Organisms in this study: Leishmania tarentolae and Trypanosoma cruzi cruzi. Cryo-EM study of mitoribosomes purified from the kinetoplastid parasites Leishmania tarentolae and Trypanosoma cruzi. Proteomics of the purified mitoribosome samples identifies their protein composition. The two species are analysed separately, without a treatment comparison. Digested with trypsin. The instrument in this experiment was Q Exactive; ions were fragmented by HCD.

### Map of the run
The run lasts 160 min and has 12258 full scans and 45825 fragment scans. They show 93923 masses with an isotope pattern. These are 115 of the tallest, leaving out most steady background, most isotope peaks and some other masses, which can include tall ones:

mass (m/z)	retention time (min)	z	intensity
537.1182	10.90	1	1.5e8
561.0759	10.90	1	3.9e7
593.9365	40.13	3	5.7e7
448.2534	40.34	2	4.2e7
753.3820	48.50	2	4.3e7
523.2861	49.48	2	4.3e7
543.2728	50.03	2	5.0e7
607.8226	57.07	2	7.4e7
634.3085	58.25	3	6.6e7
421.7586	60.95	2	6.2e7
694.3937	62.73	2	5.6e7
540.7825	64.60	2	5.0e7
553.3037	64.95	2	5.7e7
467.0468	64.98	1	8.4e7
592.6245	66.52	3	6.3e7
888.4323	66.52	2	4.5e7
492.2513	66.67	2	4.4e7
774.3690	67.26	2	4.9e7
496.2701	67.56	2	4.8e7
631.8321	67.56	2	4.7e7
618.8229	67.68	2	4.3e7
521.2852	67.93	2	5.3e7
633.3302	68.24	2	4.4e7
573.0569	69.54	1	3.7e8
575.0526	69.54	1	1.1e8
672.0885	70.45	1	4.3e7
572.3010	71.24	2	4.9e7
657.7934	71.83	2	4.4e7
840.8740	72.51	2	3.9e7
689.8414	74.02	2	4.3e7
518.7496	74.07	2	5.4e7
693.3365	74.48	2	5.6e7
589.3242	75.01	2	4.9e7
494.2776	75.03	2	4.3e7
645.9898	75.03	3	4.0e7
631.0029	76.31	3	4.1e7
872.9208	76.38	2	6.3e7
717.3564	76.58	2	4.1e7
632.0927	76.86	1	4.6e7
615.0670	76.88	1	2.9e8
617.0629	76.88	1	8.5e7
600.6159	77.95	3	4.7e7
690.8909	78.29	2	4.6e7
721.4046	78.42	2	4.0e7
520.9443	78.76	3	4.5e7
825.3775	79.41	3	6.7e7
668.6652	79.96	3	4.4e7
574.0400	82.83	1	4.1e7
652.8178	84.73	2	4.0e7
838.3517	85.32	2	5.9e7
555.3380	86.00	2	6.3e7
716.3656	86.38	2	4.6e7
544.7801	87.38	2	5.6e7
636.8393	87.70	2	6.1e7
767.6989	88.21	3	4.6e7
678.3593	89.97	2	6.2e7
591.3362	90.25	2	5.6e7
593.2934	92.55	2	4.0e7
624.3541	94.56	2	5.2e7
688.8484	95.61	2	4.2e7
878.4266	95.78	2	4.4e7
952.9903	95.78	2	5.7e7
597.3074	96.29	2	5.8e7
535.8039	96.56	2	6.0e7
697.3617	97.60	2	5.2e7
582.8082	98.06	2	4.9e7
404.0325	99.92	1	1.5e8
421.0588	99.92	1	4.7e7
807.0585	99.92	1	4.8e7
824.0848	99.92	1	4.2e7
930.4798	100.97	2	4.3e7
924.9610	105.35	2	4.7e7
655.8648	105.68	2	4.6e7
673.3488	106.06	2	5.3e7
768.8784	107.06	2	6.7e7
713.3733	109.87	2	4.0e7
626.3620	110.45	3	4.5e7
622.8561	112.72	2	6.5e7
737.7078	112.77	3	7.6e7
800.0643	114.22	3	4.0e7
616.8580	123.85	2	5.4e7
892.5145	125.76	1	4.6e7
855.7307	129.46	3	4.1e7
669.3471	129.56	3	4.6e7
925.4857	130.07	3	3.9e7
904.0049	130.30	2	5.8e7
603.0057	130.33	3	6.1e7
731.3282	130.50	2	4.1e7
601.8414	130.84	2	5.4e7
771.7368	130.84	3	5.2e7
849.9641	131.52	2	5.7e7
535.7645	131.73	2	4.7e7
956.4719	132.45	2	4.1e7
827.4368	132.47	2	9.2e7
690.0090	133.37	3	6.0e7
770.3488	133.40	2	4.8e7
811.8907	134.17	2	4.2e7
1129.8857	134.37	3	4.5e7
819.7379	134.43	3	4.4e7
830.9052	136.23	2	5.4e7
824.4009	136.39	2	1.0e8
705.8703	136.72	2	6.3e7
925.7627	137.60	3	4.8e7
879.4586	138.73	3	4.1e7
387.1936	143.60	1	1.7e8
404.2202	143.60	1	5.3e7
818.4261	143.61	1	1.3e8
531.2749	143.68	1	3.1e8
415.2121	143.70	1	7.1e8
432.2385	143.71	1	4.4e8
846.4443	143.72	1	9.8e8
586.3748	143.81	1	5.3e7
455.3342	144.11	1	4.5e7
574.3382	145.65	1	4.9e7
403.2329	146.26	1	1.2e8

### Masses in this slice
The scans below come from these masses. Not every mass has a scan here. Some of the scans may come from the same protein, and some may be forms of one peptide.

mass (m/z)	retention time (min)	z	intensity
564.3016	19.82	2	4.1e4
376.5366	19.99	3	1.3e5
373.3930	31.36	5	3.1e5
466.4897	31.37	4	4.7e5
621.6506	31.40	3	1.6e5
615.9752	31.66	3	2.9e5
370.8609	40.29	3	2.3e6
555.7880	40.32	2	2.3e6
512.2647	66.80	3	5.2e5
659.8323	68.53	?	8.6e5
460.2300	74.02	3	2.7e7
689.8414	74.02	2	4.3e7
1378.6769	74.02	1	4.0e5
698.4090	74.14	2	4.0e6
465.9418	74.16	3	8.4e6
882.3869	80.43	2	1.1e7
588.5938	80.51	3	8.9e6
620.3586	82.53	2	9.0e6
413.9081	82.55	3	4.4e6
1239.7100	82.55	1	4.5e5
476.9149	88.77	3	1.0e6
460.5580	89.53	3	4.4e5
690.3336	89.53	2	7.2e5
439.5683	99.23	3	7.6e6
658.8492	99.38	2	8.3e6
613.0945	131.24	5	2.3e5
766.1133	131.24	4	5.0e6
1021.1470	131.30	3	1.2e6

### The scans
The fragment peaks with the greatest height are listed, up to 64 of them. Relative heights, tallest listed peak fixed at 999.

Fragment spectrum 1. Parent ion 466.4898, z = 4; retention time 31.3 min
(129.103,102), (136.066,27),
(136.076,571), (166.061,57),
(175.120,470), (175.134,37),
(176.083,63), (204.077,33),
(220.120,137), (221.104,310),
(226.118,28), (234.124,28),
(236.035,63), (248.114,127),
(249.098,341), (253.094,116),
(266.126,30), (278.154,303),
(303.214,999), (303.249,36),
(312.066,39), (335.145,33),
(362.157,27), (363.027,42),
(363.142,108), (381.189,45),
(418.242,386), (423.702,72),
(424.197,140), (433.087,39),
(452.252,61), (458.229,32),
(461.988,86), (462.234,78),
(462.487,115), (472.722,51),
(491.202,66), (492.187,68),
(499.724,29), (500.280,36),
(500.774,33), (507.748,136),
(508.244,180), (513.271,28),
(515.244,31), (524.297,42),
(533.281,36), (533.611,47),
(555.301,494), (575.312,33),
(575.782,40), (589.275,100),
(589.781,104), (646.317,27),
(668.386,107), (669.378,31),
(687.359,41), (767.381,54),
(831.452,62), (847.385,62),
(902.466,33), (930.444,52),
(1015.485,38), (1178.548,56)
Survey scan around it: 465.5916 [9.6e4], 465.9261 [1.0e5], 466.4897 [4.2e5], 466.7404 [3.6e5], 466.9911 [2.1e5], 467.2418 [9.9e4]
Leading candidate: QHNEARQPAYIHDKR (secure)
Source protein: Uncharacterized protein (LtaPh_1612200, A0A640KCQ4)
Matched peaks:
  175.120 y1
  303.214 y2
  418.242 y3
  555.301 y4
  278.154 y4^2+
  668.386 y5
  831.452 y6
  452.252 y11^3+
  533.281 y13^3+
  266.126 b2
  248.114 b2-18
  249.098 b2-17
  362.157 b3-18
  363.142 b3-17
  491.202 b4-18
  492.187 b4-17
  847.385 b7-17
  423.702 b7-18^2+
  424.197 b7-17^2+
  472.722 b8-17^2+
  507.748 b9-18^2+
  508.244 b9-17^2+
  1178.548 b10-17
  589.275 b10-18^2+
  646.317 b11-17^2+
  461.988 precursor-18^4+
  462.234 precursor-17^4+
  226.118 QP internal
  253.094 HD internal
  381.189 HDK internal
  136.076 immonium Y
  462.487 precursor-17^4+ iso1
  533.611 y13^3+ iso1
  589.781 b10-18^2+ iso1

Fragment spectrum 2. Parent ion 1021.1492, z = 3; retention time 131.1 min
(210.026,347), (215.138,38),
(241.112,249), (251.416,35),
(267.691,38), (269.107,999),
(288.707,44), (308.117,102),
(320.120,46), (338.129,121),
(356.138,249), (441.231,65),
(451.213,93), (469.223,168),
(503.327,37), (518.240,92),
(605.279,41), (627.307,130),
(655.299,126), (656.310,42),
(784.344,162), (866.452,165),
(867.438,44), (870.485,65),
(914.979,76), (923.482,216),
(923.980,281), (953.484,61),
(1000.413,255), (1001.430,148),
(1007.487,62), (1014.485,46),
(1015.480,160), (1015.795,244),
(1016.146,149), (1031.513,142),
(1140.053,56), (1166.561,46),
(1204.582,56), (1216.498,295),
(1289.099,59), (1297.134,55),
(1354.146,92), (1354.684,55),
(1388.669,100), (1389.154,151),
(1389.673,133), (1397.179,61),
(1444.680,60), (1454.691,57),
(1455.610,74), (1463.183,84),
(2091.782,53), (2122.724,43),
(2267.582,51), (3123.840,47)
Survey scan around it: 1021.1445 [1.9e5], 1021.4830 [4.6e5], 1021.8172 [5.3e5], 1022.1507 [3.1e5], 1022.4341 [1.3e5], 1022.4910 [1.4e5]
Leading candidate: HMSLWETDTDASTNRFFRPYVFGQR (probable)
Source protein: Uncharacterized protein (LtaPh_1612200, A0A640KCQ4)
Matched peaks:
  866.452 y7
  923.482 y15^2+
  1031.513 y17^2+
  1297.134 y21^2+
  1397.179 y23^2+
  269.107 b2
  356.138 b3
  469.223 b4
  655.299 b5
  784.344 b6
  1000.413 b8
  1216.498 b10
  914.979 y15-17^2+
  1388.669 y23-17^2+
  338.129 b3-18
  451.213 b4-18
  241.112 a2
  441.231 a4
  627.307 a5
  1015.480 precursor-17^3+
  518.240 MSLW internal
  923.980 y15^2+ iso1

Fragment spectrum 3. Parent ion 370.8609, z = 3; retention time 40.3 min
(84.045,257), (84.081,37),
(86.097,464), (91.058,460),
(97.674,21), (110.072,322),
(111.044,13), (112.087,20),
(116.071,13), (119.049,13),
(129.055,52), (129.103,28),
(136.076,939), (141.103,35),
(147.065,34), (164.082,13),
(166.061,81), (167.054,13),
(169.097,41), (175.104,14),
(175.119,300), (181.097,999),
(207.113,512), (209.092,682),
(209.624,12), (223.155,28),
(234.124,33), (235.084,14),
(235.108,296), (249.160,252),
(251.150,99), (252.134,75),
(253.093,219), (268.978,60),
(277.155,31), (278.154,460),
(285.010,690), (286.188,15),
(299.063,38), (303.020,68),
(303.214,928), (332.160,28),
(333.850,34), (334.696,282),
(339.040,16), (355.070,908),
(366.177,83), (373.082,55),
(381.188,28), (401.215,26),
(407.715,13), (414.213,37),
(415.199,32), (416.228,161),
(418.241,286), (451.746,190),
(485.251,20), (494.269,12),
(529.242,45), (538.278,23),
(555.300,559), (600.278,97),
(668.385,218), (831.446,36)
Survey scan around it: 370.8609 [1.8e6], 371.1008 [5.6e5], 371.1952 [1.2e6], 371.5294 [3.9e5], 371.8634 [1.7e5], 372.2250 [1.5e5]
Against scan 1, the neutral mass is about 752.37 Da lighter. Shared peaks include scan 1's y1, y2, y3, y4, y4^2+, y5 and y6.
Leading candidate: (pyro)-QPAYIHDKR (secure)
Source protein: Uncharacterized protein (LtaPh_1612200, A0A640KCQ4)
Matched peaks:
  175.119 y1
  303.214 y2
  418.241 y3
  209.624 y3^2+
  555.300 y4
  278.154 y4^2+
  668.385 y5
  334.696 y5^2+
  831.446 y6
  416.228 y6^2+
  451.746 y7^2+
  333.850 y8^3+
  209.092 b2
  286.188 y2-17
  401.215 y3-17
  538.278 y4-17
  407.715 y6-17^2+
  84.045 a1
  181.097 a2
  252.134 a3
  141.103 PA-28 internal
  169.097 PA internal
  207.113 AY-28 internal
  223.155 IH-28 internal
  235.108 AY internal
  249.160 YI-28 internal
  251.150 IH internal
  253.093 HD internal
  277.155 YI internal
  332.160 PAY internal
  366.177 IHD internal
  381.188 HDK internal
  414.213 YIH internal
  485.251 AYIH internal
  494.269 IHDK internal
  529.242 YIHD internal
  84.081 immonium K-17
  86.097 immonium L/I
  110.072 immonium H
  112.087 immonium R-17
  136.076 immonium Y

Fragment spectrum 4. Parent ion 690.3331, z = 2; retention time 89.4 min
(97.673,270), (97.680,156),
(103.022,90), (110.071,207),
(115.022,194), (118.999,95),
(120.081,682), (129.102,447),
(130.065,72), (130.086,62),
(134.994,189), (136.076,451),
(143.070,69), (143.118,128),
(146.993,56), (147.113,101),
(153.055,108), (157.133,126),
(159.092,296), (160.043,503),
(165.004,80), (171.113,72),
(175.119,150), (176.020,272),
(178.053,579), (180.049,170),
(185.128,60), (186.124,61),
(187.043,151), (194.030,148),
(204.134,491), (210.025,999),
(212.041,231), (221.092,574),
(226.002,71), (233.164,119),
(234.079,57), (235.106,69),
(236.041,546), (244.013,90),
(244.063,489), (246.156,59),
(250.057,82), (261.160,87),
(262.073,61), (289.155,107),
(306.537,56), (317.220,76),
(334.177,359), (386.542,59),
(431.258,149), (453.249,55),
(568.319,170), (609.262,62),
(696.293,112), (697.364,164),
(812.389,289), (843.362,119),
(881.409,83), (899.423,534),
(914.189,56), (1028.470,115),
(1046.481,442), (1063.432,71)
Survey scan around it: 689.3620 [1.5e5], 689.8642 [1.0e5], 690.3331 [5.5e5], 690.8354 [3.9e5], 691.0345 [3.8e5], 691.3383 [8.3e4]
Leading candidate: YGIFSN(deam)EHNIGK (secure)
Source protein: Uncharacterized protein (LtaPh_1612200, A0A640KCQ4)
Matched peaks:
  147.113 y1
  204.134 y2
  317.220 y3
  431.258 y4
  568.319 y5
  697.364 y6
  812.389 y7
  899.423 y8
  1046.481 y9
  221.092 b2
  334.177 b3
  129.102 y1-18
  130.086 y1-17
  186.124 y2-18
  881.409 y8-18
  1028.470 y9-18
  110.071 immonium H
  120.081 immonium F
  136.076 immonium Y

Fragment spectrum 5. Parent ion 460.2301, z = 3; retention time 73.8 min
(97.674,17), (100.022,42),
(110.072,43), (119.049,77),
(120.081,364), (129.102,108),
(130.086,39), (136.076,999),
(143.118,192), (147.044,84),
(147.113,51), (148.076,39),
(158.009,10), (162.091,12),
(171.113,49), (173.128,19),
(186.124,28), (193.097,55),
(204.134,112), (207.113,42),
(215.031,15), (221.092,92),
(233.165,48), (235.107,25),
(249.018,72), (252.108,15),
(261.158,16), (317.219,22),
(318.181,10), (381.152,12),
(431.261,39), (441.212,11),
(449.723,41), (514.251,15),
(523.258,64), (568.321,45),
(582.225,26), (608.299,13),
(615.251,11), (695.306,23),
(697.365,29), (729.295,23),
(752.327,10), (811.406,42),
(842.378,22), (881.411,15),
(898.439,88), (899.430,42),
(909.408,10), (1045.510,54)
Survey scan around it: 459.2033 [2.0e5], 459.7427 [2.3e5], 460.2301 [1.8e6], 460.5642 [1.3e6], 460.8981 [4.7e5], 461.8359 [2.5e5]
Relative to scan 4, the neutral mass is about 0.98 Da lighter. Recurring here: that scan's b2, y1, y2, y3, y4, y5 and y6. Moved by the same mass: that scan's y7 to 811.406, y8 to 898.439, y9 to 1045.510.
Leading candidate: YGIFSNEHNIGK (secure)
Source protein: Uncharacterized protein (LtaPh_1612200, A0A640KCQ4)
Matched peaks:
  147.113 y1
  204.134 y2
  317.219 y3
  431.261 y4
  568.321 y5
  697.365 y6
  811.406 y7
  898.439 y8
  449.723 y8^2+
  1045.510 y9
  523.258 y9^2+
  221.092 b2
  129.102 y1-18
  130.086 y1-17
  186.124 y2-18
  881.411 y8-17
  441.212 y8-17^2+
  514.251 y9-18^2+
  193.097 a2
  143.118 GI-28 internal
  171.113 GI internal
  207.113 FS-28 internal
  233.165 IF-28 internal
  235.107 FS internal
  252.108 HN internal
  261.158 IF internal
  318.181 GIF internal
  381.152 NEH internal
  110.072 immonium H
  120.081 immonium F
  136.076 immonium Y

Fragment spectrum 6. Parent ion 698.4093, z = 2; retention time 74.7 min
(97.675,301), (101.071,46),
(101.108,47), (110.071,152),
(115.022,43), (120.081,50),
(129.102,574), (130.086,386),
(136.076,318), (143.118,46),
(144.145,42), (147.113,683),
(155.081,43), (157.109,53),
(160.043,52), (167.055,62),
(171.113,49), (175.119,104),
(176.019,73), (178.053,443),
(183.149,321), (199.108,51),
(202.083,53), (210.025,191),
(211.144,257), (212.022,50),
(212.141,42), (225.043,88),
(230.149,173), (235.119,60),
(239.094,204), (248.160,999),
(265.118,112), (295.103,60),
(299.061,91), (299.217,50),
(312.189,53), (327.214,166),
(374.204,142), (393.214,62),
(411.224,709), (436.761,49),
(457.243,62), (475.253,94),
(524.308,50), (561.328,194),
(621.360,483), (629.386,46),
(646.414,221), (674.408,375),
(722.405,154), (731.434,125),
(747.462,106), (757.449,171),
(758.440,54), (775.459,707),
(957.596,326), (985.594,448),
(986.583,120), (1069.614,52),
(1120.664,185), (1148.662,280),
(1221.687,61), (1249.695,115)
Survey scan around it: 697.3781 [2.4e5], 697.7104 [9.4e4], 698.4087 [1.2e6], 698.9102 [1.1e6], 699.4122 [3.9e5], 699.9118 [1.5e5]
Leading candidate: RGLPHITPIYTK (secure)
Source protein: Uncharacterized protein (LtaPh_1612200, A0A640KCQ4)
Matched peaks:
  147.113 y1
  248.160 y2
  411.224 y3
  524.308 y4
  621.360 y5
  722.405 y6
  1069.614 y9
  327.214 b3
  561.328 b5
  674.408 b6
  775.459 b7
  436.761 b8^2+
  985.594 b9
  1148.662 b10
  1249.695 b11
  129.102 y1-18
  130.086 y1-17
  230.149 y2-18
  393.214 y3-18
  1221.687 y11-18
  757.449 b7-18
  758.440 b7-17
  299.217 a3
  646.414 a6
  747.462 a7
  957.596 a9
  1120.664 a10
  143.118 GL-28 internal
  171.113 GL internal
  183.149 LP-28 internal
  199.108 TP internal
  211.144 LP internal
  235.119 PH internal
  265.118 YT internal
  312.189 ITP internal
  374.204 PIY internal
  475.253 TPIY internal
  101.108 immonium K
  110.071 immonium H
  136.076 immonium Y

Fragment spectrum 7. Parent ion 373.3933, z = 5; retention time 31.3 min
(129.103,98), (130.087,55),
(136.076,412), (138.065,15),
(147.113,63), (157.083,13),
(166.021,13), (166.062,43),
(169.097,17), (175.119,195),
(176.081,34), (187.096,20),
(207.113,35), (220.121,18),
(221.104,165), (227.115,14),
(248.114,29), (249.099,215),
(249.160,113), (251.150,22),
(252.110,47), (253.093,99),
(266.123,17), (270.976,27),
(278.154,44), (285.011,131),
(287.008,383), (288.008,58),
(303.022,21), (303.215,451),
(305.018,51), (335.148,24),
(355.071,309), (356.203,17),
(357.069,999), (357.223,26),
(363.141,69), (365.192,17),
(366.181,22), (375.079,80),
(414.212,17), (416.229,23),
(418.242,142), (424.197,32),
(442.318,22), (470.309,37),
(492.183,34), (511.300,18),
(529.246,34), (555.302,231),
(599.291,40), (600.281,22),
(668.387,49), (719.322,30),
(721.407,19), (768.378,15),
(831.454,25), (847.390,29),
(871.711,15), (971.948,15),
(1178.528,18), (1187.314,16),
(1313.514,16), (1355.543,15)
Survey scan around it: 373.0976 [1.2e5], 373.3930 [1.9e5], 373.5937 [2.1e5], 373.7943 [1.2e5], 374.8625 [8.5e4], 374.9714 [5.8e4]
Same neutral mass as scan 1, in a different charge state and at about the same time. Recurring here: scan 1's b2, y1, y2, y3, y4, y4^2+, y5 and y6.
Leading candidate: QHNEARQPAYIHDKR (secure)
Source protein: Uncharacterized protein (LtaPh_1612200, A0A640KCQ4)
Matched peaks:
  175.119 y1
  303.215 y2
  418.242 y3
  555.302 y4
  278.154 y4^2+
  668.387 y5
  831.454 y6
  416.229 y6^2+
  266.123 b2
  248.114 b2-18
  249.099 b2-17
  363.141 b3-17
  492.183 b4-17
  719.322 b6-17
  847.390 b7-17
  424.197 b7-17^2+
  1178.528 b10-17
  356.203 ARQ internal
  366.181 IHD internal
  414.212 YIH internal
  529.246 YIHD internal
  136.076 immonium Y

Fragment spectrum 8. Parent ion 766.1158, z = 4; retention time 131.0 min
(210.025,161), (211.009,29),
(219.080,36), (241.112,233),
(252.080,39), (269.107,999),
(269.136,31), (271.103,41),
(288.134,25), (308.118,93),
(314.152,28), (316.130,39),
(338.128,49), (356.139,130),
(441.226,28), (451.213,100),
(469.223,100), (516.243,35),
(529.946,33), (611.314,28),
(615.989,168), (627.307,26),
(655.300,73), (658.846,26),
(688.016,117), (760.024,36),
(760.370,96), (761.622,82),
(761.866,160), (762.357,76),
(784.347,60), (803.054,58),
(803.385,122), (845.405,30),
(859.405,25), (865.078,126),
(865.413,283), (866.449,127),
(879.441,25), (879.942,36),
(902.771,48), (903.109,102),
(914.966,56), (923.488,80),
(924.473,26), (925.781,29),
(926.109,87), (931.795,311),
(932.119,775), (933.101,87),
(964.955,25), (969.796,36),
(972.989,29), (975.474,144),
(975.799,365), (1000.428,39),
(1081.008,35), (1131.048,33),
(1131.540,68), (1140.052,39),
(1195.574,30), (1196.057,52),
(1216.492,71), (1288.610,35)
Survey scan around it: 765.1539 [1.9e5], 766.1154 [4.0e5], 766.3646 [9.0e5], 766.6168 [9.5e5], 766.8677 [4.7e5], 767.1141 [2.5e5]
The same neutral mass as scan 2, at another charge and at about the same time. Recurring here: scan 2's b3, b4, b5, b6, b8, b10, y7 and y15^2+.
Leading candidate: HMSLWETDTDASTNRFFRPYVFGQR (probable)
Source protein: Uncharacterized protein (LtaPh_1612200, A0A640KCQ4)
Matched peaks:
  866.449 y7
  658.846 y10^2+
  923.488 y15^2+
  615.989 y15^3+
  688.016 y17^3+
  760.024 y19^3+
  803.054 y20^3+
  865.078 y21^3+
  902.771 y22^3+
  931.795 y23^3+
  975.474 y24^3+
  269.107 b2
  356.139 b3
  469.223 b4
  655.300 b5
  784.347 b6
  1000.428 b8
  1216.492 b10
  879.441 y14-17^2+
  914.966 y15-17^2+
  1131.048 y19-17^2+
  1195.574 y20-17^2+
  1288.610 y21-17^2+
  338.128 b3-18
  451.213 b4-18
  241.112 a2
  441.226 a4
  627.307 a5
  761.622 precursor-18^4+
  761.866 precursor-17^4+
  219.080 MS internal
  288.134 WE-28 internal
  316.130 WE internal
  516.243 SLWE internal
  803.385 y20^3+ iso1
  865.413 y21^3+ iso1
  879.942 y14-17^2+ iso1
  903.109 y22^3+ iso1
  1131.540 y19-17^2+ iso1

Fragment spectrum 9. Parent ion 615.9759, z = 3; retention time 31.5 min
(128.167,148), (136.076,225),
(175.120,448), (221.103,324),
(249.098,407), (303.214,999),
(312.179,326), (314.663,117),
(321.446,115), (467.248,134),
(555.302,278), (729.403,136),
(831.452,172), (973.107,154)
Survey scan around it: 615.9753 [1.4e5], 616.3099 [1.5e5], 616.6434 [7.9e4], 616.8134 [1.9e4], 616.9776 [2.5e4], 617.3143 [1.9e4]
Relative to scan 1, the neutral mass is about 17.02 Da lighter. Shared peaks include that scan's y1, y2, y4 and y6. Moved by the same mass: scan 1's b2 to 249.098.
Leading candidate: (pyro)-QHNEARQPAYIHDKR (probable)
Source protein: Uncharacterized protein (LtaPh_1612200, A0A640KCQ4)
Matched peaks:
  175.120 y1
  303.214 y2
  555.302 y4
  831.452 y6
  249.098 b2
  221.103 a2
  136.076 immonium Y

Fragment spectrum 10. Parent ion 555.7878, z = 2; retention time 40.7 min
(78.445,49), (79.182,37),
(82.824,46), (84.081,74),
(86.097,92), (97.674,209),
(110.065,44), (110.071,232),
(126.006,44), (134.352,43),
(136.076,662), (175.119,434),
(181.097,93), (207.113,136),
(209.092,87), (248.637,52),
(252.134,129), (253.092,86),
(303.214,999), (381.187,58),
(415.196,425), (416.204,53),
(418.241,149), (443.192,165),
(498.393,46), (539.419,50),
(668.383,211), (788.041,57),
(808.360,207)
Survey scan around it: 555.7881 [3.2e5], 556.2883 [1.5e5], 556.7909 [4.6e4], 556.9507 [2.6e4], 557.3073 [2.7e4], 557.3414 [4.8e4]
Same neutral mass as scan 3, at another charge and at about the same time. The peaks in common include scan 3's b2, y1, y2, y3 and y5.
Leading candidate: (pyro)-QPAYIHDKR (secure)
Source protein: Uncharacterized protein (LtaPh_1612200, A0A640KCQ4)
Matched peaks:
  175.119 y1
  303.214 y2
  418.241 y3
  668.383 y5
  209.092 b2
  443.192 b4
  808.360 b7
  181.097 a2
  252.134 a3
  415.196 a4
  253.092 HD internal
  381.187 HDK internal
  84.081 immonium K-17
  86.097 immonium L/I
  110.071 immonium H
  136.076 immonium Y

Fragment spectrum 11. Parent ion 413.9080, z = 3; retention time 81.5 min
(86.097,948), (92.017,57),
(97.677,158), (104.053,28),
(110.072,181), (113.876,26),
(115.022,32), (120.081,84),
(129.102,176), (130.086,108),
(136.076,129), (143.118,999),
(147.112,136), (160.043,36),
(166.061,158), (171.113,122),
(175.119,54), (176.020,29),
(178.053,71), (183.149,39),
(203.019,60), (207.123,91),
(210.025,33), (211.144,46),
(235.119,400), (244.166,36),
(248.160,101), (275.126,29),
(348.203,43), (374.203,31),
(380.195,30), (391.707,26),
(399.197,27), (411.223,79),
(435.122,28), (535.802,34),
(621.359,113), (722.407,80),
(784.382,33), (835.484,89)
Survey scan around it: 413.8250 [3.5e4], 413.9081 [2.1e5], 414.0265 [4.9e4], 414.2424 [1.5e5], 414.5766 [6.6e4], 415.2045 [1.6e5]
Against scan 6, this peptide measures about 156.10 Da lighter. Recurring here: scan 6's y1, y2, y3, y5 and y6. Moved by the same mass: scan 6's b3 to 171.113 (b2 here).
Leading candidate: GLPHITPIYTK (secure)
Source protein: Uncharacterized protein (LtaPh_1612200, A0A640KCQ4)
Matched peaks:
  147.112 y1
  248.160 y2
  411.223 y3
  621.359 y5
  722.407 y6
  835.484 y7
  171.113 b2
  129.102 y1-18
  130.086 y1-17
  143.118 a2
  183.149 LP-28 internal
  207.123 PH-28 internal
  211.144 LP internal
  235.119 PH internal
  348.203 LPH internal
  86.097 immonium L/I
  110.072 immonium H
  136.076 immonium Y

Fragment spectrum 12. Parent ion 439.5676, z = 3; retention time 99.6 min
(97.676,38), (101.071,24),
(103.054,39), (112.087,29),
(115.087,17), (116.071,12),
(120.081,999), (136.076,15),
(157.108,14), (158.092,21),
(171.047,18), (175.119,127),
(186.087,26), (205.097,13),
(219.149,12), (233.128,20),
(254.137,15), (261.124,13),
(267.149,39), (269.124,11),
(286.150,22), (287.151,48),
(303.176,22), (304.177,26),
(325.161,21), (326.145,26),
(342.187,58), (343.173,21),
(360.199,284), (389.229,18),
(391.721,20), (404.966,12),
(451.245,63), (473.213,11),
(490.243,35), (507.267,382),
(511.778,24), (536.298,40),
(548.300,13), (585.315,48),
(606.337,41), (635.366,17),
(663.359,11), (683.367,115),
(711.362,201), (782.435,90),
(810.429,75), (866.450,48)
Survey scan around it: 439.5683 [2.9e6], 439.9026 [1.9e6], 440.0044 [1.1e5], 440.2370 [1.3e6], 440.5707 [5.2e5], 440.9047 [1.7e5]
Leading candidate: FFRPYVFGQR (secure)
Source protein: Uncharacterized protein (LtaPh_1612200, A0A640KCQ4)
Matched peaks:
  175.119 y1
  303.176 y2
  360.199 y3
  507.267 y4
  254.137 y4^2+
  606.337 y5
  866.450 y7
  511.778 y8^2+
  585.315 y9^2+
  451.245 b3
  548.300 b4
  711.362 b5
  810.429 b6
  157.108 y1-18
  158.092 y1-17
  286.150 y2-17
  342.187 y3-18
  343.173 y3-17
  490.243 y4-17
  267.149 a2
  683.367 a5
  782.435 a6
  186.087 GQ internal
  205.097 FG internal
  233.128 PY-28 internal
  261.124 PY internal
  304.177 FR internal
  101.071 immonium Q
  112.087 immonium R-17
  120.081 immonium F
  136.076 immonium Y

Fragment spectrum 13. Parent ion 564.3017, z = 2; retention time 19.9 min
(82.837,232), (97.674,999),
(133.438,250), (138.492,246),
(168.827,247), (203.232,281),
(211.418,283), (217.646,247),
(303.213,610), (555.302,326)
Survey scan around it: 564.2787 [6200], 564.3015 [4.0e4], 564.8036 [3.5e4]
Leading candidate: QPAYIHDKR (probable)
Source protein: Uncharacterized protein (LtaPh_1612200, A0A640KCQ4)
Matched peaks:
  303.213 y2
  555.302 y4

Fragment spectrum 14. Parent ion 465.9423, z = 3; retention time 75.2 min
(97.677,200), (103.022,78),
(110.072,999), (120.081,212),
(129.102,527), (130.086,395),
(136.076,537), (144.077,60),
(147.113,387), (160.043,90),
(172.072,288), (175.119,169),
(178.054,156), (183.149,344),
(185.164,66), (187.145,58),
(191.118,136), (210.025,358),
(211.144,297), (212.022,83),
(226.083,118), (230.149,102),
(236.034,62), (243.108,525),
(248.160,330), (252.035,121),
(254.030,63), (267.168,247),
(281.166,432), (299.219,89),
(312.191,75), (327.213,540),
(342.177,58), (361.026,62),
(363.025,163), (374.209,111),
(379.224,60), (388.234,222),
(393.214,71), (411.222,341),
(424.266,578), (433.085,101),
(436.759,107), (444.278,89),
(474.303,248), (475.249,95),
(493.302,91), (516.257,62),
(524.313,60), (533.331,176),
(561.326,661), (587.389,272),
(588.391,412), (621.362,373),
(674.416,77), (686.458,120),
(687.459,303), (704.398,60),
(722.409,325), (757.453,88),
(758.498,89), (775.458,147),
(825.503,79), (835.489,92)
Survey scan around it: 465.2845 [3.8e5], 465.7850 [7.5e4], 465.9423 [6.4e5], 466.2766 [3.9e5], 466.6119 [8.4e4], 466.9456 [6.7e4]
The same neutral mass as scan 6, in a different charge state. Recurring here: that scan's b7, b8^2+, y1, y2, y3, y4, y5 and y6.
Leading candidate: RGLPHITPIYTK (secure)
Source protein: Uncharacterized protein (LtaPh_1612200, A0A640KCQ4)
Matched peaks:
  147.113 y1
  248.160 y2
  411.222 y3
  524.313 y4
  621.362 y5
  722.409 y6
  835.489 y7
  327.213 b3
  424.266 b4
  561.326 b5
  281.166 b5^2+
  674.416 b6
  775.458 b7
  388.234 b7^2+
  436.759 b8^2+
  493.302 b9^2+
  129.102 y1-18
  130.086 y1-17
  230.149 y2-18
  393.214 y3-18
  704.398 y6-18
  757.453 b7-18
  379.224 b7-18^2+
  299.219 a3
  533.331 a5
  183.149 LP-28 internal
  211.144 LP internal
  312.191 ITP internal
  374.209 PIY internal
  110.072 immonium H
  136.076 immonium Y
Probable second peptide in the scan: NGAVISLVR (2+), giving b2 172.072, y1 175.119, b3 243.108, b4 342.177, y4 474.303, y5 587.389, y6 686.458

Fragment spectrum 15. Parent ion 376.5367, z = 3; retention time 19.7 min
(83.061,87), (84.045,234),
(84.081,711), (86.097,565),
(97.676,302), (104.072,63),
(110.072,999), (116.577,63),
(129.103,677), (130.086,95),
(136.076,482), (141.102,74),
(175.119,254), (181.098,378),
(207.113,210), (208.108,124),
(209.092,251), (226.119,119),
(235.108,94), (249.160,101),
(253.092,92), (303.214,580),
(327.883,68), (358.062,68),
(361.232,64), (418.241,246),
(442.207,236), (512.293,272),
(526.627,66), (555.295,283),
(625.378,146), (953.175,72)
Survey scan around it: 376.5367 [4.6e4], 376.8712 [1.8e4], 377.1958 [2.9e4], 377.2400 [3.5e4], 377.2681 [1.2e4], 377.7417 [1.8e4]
Against scan 10, this peptide measures about 17.03 Da heavier. Shared peaks include scan 10's y1, y2 and y3. Moved by the same mass: scan 10's b2 to 226.119.
Leading candidate: QPAYIHDKR (secure)
Source protein: Uncharacterized protein (LtaPh_1612200, A0A640KCQ4)
Matched peaks:
  175.119 y1
  303.214 y2
  418.241 y3
  555.295 y4
  226.119 b2
  208.108 b2-18
  209.092 b2-17
  442.207 b4-18
  207.113 AY-28 internal
  235.108 AY internal
  253.092 HD internal
  84.045 immonium Q-17
  84.081 immonium K-17
  86.097 immonium L/I
  110.072 immonium H
  136.076 immonium Y

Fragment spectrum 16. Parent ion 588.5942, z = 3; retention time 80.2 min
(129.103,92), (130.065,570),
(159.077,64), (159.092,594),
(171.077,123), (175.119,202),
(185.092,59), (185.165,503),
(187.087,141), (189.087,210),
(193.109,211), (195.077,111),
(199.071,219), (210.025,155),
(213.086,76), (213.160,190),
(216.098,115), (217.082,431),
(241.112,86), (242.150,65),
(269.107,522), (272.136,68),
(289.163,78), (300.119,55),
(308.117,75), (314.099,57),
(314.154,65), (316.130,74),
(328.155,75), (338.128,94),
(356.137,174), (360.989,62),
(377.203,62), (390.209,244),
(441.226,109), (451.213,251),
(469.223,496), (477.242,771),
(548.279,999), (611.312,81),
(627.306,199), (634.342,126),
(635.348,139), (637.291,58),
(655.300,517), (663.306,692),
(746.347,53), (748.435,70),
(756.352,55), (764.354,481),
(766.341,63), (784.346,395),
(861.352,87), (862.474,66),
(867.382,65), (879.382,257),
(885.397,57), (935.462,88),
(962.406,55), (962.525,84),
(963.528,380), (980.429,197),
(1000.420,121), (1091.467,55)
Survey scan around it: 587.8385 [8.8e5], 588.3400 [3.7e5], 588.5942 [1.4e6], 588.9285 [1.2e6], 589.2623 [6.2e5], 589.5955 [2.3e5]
Compared with scan 2, the neutral mass is about 1297.66 Da lighter. Shared peaks include that scan's b2, b3, b4, b5, b6 and b8.
Leading candidate: HMSLWETDTDASTNR (secure)
Source protein: Uncharacterized protein (LtaPh_1612200, A0A640KCQ4)
Matched peaks:
  175.119 y1
  289.163 y2
  390.209 y3
  477.242 y4
  548.279 y5
  663.306 y6
  764.354 y7
  879.382 y8
  980.429 y9
  269.107 b2
  356.137 b3
  469.223 b4
  655.300 b5
  328.155 b5^2+
  784.346 b6
  885.397 b7
  1000.420 b8
  272.136 y2-17
  746.347 y7-18
  1091.467 y10-18
  338.128 b3-18
  451.213 b4-18
  637.291 b5-18
  766.341 b6-18
  867.382 b7-18
  241.112 a2
  441.226 a4
  627.306 a5
  756.352 a6
  159.077 AS internal
  171.077 ST-18 internal
  189.087 ST internal
  199.071 TD-18 internal
  216.098 TN internal
  217.082 TD internal
  316.130 WE internal
  159.092 immonium W

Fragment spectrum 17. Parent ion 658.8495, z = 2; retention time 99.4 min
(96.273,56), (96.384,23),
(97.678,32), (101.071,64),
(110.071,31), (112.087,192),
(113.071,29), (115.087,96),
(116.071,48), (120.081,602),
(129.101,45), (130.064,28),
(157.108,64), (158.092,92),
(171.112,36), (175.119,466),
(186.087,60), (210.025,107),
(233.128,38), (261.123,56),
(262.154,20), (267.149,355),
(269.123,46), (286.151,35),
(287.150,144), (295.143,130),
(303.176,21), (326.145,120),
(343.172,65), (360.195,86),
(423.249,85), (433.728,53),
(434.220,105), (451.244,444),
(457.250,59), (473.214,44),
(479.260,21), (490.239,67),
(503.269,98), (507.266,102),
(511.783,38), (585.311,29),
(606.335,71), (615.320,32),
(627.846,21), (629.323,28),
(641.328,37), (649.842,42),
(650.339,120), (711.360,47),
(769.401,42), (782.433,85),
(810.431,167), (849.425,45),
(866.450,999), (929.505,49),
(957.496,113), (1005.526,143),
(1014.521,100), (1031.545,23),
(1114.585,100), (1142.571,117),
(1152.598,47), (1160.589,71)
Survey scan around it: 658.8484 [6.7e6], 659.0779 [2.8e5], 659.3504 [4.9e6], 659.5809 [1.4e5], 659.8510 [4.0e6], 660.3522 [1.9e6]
The same neutral mass as scan 12, in a different charge state and at about the same time. The peaks in common include that scan's y1, y2, y3, y4, y5, y7, y8^2+ and y9^2+.
Leading candidate: FFRPYVFGQR (secure)
Source protein: Uncharacterized protein (LtaPh_1612200, A0A640KCQ4)
Matched peaks:
  175.119 y1
  303.176 y2
  360.195 y3
  507.266 y4
  606.335 y5
  769.401 y6
  866.450 y7
  433.728 y7^2+
  511.783 y8^2+
  585.311 y9^2+
  295.143 b2
  451.244 b3
  711.360 b5
  810.431 b6
  957.496 b7
  479.260 b7^2+
  1014.521 b8
  1142.571 b9
  157.108 y1-18
  158.092 y1-17
  286.151 y2-17
  343.172 y3-17
  490.239 y4-17
  849.425 y7-17
  1005.526 y8-17
  503.269 y8-17^2+
  1152.598 y9-17
  434.220 b3-17
  267.149 a2
  423.249 a3
  782.433 a6
  929.505 a7
  1114.585 a9
  649.842 precursor-18^2+
  650.339 precursor-17^2+
  186.087 GQ internal
  233.128 PY-28 internal
  261.123 PY internal
  101.071 immonium Q
  112.087 immonium R-17
  120.081 immonium F

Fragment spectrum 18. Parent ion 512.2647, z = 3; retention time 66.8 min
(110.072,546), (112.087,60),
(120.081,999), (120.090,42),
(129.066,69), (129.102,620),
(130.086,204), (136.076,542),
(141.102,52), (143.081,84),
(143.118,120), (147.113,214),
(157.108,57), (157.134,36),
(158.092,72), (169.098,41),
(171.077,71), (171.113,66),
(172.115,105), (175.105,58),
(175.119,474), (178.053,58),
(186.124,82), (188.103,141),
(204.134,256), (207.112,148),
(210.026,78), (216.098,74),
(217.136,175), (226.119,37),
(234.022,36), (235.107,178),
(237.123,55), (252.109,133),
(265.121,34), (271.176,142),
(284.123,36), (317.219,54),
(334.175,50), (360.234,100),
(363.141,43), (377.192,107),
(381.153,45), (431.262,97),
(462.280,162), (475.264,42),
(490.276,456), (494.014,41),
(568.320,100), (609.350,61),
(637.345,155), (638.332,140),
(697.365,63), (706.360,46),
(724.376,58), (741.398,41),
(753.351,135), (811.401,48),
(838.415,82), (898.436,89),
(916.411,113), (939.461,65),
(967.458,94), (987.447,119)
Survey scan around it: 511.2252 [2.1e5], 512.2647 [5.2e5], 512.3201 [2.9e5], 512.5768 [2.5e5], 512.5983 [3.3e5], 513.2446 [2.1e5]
Relative to scan 5, the neutral mass is about 156.10 Da heavier. The peaks in common include that scan's y1, y2, y3, y4, y5, y6, y7 and y8. Shifted by that mass: scan 5's b2 to 377.192 (b3 here).
Leading candidate: RYGIFSNEHNIGK (secure)
Source protein: Uncharacterized protein (LtaPh_1612200, A0A640KCQ4)
Matched peaks:
  147.113 y1
  204.134 y2
  317.219 y3
  431.262 y4
  568.320 y5
  697.365 y6
  811.401 y7
  898.436 y8
  377.192 b3
  490.276 b4
  637.345 b5
  724.376 b6
  838.415 b7
  967.458 b8
  129.102 y1-18
  130.086 y1-17
  186.124 y2-18
  706.360 b6-18
  462.280 a4
  609.350 a5
  939.461 a8
  143.118 GI-28 internal
  171.113 GI internal
  207.112 FS-28 internal
  235.107 FS internal
  252.109 HN internal
  334.175 YGI internal
  363.141 NEH-18 internal
  381.153 NEH internal
  110.072 immonium H
  112.087 immonium R-17
  120.081 immonium F
  136.076 immonium Y
Probable second peptide in the scan: NTYAVAYDYDGKR (3+), giving y1 175.119, b2 216.098, y3 360.234, y4 475.264, y6 753.351, y7 916.411, y8 987.447

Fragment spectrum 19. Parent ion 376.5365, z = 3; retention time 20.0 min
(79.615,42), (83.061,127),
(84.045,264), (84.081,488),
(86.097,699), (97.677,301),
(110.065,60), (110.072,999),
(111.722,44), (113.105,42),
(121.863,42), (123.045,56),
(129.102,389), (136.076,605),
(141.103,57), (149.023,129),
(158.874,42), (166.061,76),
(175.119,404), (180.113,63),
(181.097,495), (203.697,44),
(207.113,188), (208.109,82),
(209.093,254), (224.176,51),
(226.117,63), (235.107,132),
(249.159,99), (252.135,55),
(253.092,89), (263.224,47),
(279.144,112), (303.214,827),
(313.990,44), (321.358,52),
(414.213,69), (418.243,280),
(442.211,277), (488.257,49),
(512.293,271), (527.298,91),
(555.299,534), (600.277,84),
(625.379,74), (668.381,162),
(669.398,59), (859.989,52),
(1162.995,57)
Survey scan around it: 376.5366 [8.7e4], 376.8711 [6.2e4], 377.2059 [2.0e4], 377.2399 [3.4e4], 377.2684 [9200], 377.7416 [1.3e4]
The same precursor as scan 15 and at about the same time. The peaks in common include scan 15's b2, y1, y2, y3 and y4.
Leading candidate: QPAYIHDKR (secure)
Source protein: Uncharacterized protein (LtaPh_1612200, A0A640KCQ4)
Matched peaks:
  175.119 y1
  303.214 y2
  418.243 y3
  555.299 y4
  668.381 y5
  226.117 b2
  208.109 b2-18
  209.093 b2-17
  279.144 b3-18
  442.211 b4-18
  207.113 AY-28 internal
  235.107 AY internal
  253.092 HD internal
  414.213 YIH internal
  84.045 immonium Q-17
  84.081 immonium K-17
  86.097 immonium L/I
  110.072 immonium H
  136.076 immonium Y

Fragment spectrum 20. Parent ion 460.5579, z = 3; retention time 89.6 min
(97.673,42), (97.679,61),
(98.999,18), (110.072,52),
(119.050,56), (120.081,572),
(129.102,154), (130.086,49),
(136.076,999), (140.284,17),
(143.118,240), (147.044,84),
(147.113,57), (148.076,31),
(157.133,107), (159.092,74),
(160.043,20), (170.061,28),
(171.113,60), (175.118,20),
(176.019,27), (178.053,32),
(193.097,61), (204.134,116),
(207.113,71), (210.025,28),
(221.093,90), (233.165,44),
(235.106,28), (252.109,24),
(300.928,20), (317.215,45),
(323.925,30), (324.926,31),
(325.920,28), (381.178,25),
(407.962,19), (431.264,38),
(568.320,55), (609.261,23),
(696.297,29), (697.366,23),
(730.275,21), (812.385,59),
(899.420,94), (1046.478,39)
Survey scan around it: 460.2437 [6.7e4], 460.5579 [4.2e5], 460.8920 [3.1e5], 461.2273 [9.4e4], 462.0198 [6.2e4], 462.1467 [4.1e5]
Same neutral mass as scan 4, in a different charge state and at about the same time. Recurring here: scan 4's y2, y3, y4, y5, y6, y7, y8 and y9.
Leading candidate: YGIFSN(deam)EHNIGK (secure)
Source protein: Uncharacterized protein (LtaPh_1612200, A0A640KCQ4)
Matched peaks:
  147.113 y1
  204.134 y2
  317.215 y3
  431.264 y4
  568.320 y5
  697.366 y6
  812.385 y7
  899.420 y8
  1046.478 y9
  221.093 b2
  129.102 y1-18
  130.086 y1-17
  193.097 a2
  143.118 GI-28 internal
  171.113 GI internal
  207.113 FS-28 internal
  235.106 FS internal
  252.109 HN internal
  110.072 immonium H
  120.081 immonium F
  136.076 immonium Y

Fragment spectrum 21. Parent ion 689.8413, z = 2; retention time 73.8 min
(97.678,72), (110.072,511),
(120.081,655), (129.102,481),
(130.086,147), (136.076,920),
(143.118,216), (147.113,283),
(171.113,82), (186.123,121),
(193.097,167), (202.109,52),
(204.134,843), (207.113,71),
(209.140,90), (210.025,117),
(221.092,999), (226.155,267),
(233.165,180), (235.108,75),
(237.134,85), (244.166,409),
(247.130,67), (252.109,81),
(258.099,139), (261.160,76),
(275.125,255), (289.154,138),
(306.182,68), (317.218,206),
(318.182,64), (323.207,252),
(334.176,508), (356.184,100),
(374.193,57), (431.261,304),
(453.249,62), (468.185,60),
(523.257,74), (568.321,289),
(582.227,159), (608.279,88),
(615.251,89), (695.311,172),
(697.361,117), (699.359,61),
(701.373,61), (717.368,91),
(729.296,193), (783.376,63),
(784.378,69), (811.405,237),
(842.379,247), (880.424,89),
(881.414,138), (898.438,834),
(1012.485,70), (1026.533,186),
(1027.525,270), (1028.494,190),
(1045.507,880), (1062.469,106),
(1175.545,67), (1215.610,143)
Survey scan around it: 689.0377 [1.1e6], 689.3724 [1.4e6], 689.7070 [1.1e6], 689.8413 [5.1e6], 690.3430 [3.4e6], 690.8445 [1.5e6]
Same neutral mass as scan 5, at another charge and at about the same time. Recurring here: scan 5's y3, y4, y5, y6, y7, y8, y9 and y9^2+.
Leading candidate: YGIFSNEHNIGK (secure)
Source protein: Uncharacterized protein (LtaPh_1612200, A0A640KCQ4)
Matched peaks:
  147.113 y1
  204.134 y2
  317.218 y3
  431.261 y4
  568.321 y5
  697.361 y6
  811.405 y7
  898.438 y8
  1045.507 y9
  523.257 y9^2+
  1215.610 y11
  221.092 b2
  334.176 b3
  1062.469 b9
  1175.545 b10
  129.102 y1-18
  130.086 y1-17
  186.123 y2-18
  880.424 y8-18
  881.414 y8-17
  608.279 b11-17^2+
  193.097 a2
  306.182 a3
  143.118 GI-28 internal
  171.113 GI internal
  207.113 FS-28 internal
  233.165 IF-28 internal
  235.108 FS internal
  252.109 HN internal
  261.160 IF internal
  318.182 GIF internal
  468.185 SNEH internal
  110.072 immonium H
  120.081 immonium F
  136.076 immonium Y
Probable second peptide in the scan: HHVLTEPPKPVEWRDPK (3+), giving y2 244.166, b2 275.125, b3 374.193, y5 701.373, b6 717.368, y8 1026.533

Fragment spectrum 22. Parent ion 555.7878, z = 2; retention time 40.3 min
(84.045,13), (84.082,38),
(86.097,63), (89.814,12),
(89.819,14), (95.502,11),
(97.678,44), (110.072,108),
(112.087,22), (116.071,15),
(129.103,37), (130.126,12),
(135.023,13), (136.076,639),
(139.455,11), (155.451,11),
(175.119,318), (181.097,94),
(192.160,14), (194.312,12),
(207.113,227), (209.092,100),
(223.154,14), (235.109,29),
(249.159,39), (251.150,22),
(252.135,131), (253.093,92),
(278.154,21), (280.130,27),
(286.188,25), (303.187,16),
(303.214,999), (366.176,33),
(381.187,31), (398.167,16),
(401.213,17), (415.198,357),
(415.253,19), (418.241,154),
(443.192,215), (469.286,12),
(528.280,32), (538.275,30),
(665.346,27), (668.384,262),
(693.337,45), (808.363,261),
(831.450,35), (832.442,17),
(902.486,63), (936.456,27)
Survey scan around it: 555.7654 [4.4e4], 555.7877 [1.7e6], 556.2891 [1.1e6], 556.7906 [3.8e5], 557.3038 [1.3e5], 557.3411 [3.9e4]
The same precursor as scan 10 and at about the same time. The peaks in common include scan 10's b2, b4, b7, y1, y2, y3 and y5.
Leading candidate: (pyro)-QPAYIHDKR (secure)
Source protein: Uncharacterized protein (LtaPh_1612200, A0A640KCQ4)
Matched peaks:
  175.119 y1
  303.214 y2
  418.241 y3
  278.154 y4^2+
  668.384 y5
  831.450 y6
  902.486 y7
  209.092 b2
  280.130 b3
  443.192 b4
  693.337 b6
  808.363 b7
  936.456 b8
  286.188 y2-17
  401.213 y3-17
  84.045 a1
  181.097 a2
  252.135 a3
  415.198 a4
  665.346 a6
  207.113 AY-28 internal
  223.154 IH-28 internal
  235.109 AY internal
  251.150 IH internal
  253.093 HD internal
  366.176 IHD internal
  381.187 HDK internal
  84.082 immonium K-17
  86.097 immonium L/I
  110.072 immonium H
  112.087 immonium R-17
  136.076 immonium Y

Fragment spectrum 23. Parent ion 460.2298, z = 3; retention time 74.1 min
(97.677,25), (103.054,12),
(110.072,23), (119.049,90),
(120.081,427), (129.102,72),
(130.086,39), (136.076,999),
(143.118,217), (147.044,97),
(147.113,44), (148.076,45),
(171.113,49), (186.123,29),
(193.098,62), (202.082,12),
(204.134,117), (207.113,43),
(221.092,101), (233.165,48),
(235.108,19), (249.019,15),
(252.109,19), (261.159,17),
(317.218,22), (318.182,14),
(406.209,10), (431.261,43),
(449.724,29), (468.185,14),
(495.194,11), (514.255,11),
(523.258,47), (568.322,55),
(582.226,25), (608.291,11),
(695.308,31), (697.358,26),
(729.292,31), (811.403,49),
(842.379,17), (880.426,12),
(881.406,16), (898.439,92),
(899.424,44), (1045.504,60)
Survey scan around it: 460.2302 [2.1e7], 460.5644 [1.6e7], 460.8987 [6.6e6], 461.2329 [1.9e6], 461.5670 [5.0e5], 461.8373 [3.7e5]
Same neutral mass as scan 21, in a different charge state and at about the same time. Shared peaks include that scan's y3, y4, y5, y6, y7, y8, y9 and y9^2+.
Leading candidate: YGIFSNEHNIGK (secure)
Source protein: Uncharacterized protein (LtaPh_1612200, A0A640KCQ4)
Matched peaks:
  147.113 y1
  204.134 y2
  317.218 y3
  431.261 y4
  568.322 y5
  697.358 y6
  811.403 y7
  406.209 y7^2+
  898.439 y8
  449.724 y8^2+
  1045.504 y9
  523.258 y9^2+
  221.092 b2
  129.102 y1-18
  130.086 y1-17
  186.123 y2-18
  880.426 y8-18
  881.406 y8-17
  514.255 y9-18^2+
  193.098 a2
  143.118 GI-28 internal
  171.113 GI internal
  202.082 SN internal
  207.113 FS-28 internal
  233.165 IF-28 internal
  235.108 FS internal
  252.109 HN internal
  261.159 IF internal
  318.182 GIF internal
  468.185 SNEH internal
  495.194 NEHN internal
  110.072 immonium H
  120.081 immonium F
  136.076 immonium Y

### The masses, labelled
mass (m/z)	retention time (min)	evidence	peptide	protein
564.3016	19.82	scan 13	QPAYIHDKR	Uncharacterized protein (A0A640KCQ4)
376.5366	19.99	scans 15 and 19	QPAYIHDKR	Uncharacterized protein (A0A640KCQ4)
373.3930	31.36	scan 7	QHNEARQPAYIHDKR	Uncharacterized protein (A0A640KCQ4)
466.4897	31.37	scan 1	QHNEARQPAYIHDKR	Uncharacterized protein (A0A640KCQ4)
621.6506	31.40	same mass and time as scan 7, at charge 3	QHNEARQPAYIHDKR	Uncharacterized protein (A0A640KCQ4)
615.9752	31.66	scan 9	(pyro)-QHNEARQPAYIHDKR	Uncharacterized protein (A0A640KCQ4)
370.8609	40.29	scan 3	(pyro)-QPAYIHDKR	Uncharacterized protein (A0A640KCQ4)
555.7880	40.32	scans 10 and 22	(pyro)-QPAYIHDKR	Uncharacterized protein (A0A640KCQ4)
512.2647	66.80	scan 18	RYGIFSNEHNIGK	Uncharacterized protein (A0A640KCQ4)
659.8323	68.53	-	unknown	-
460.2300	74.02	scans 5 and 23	YGIFSNEHNIGK	Uncharacterized protein (A0A640KCQ4)
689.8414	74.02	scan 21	YGIFSNEHNIGK	Uncharacterized protein (A0A640KCQ4)
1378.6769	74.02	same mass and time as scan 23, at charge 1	YGIFSNEHNIGK	Uncharacterized protein (A0A640KCQ4)
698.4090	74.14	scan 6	RGLPHITPIYTK	Uncharacterized protein (A0A640KCQ4)
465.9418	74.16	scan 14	RGLPHITPIYTK	Uncharacterized protein (A0A640KCQ4)
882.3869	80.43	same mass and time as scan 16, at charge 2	HMSLWETDTDASTNR	Uncharacterized protein (A0A640KCQ4)
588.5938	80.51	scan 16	HMSLWETDTDASTNR	Uncharacterized protein (A0A640KCQ4)
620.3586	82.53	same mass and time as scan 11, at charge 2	GLPHITPIYTK	Uncharacterized protein (A0A640KCQ4)
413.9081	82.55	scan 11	GLPHITPIYTK	Uncharacterized protein (A0A640KCQ4)
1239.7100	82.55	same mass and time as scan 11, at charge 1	GLPHITPIYTK	Uncharacterized protein (A0A640KCQ4)
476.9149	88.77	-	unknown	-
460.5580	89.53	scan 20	YGIFSN(deam)EHNIGK	Uncharacterized protein (A0A640KCQ4)
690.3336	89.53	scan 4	YGIFSN(deam)EHNIGK	Uncharacterized protein (A0A640KCQ4)
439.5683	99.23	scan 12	FFRPYVFGQR	Uncharacterized protein (A0A640KCQ4)
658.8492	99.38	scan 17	FFRPYVFGQR	Uncharacterized protein (A0A640KCQ4)
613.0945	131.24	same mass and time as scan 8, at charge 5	HMSLWETDTDASTNRFFRPYVFGQR	Uncharacterized protein (A0A640KCQ4)
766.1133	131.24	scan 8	HMSLWETDTDASTNRFFRPYVFGQR	Uncharacterized protein (A0A640KCQ4)
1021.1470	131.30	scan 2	HMSLWETDTDASTNRFFRPYVFGQR	Uncharacterized protein (A0A640KCQ4)

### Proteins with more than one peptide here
- Scans 1, 2, 3, 4, 5, 6, 7, 8, 9, 10, 11, 12, 13, 14, 15, 16, 17, 18, 19, 20, 21, 22 and 23: 9 peptides of Uncharacterized protein (LtaPh_1612200, A0A640KCQ4). These scans cover residues 67-93 and 96-132 of its 1813 residues.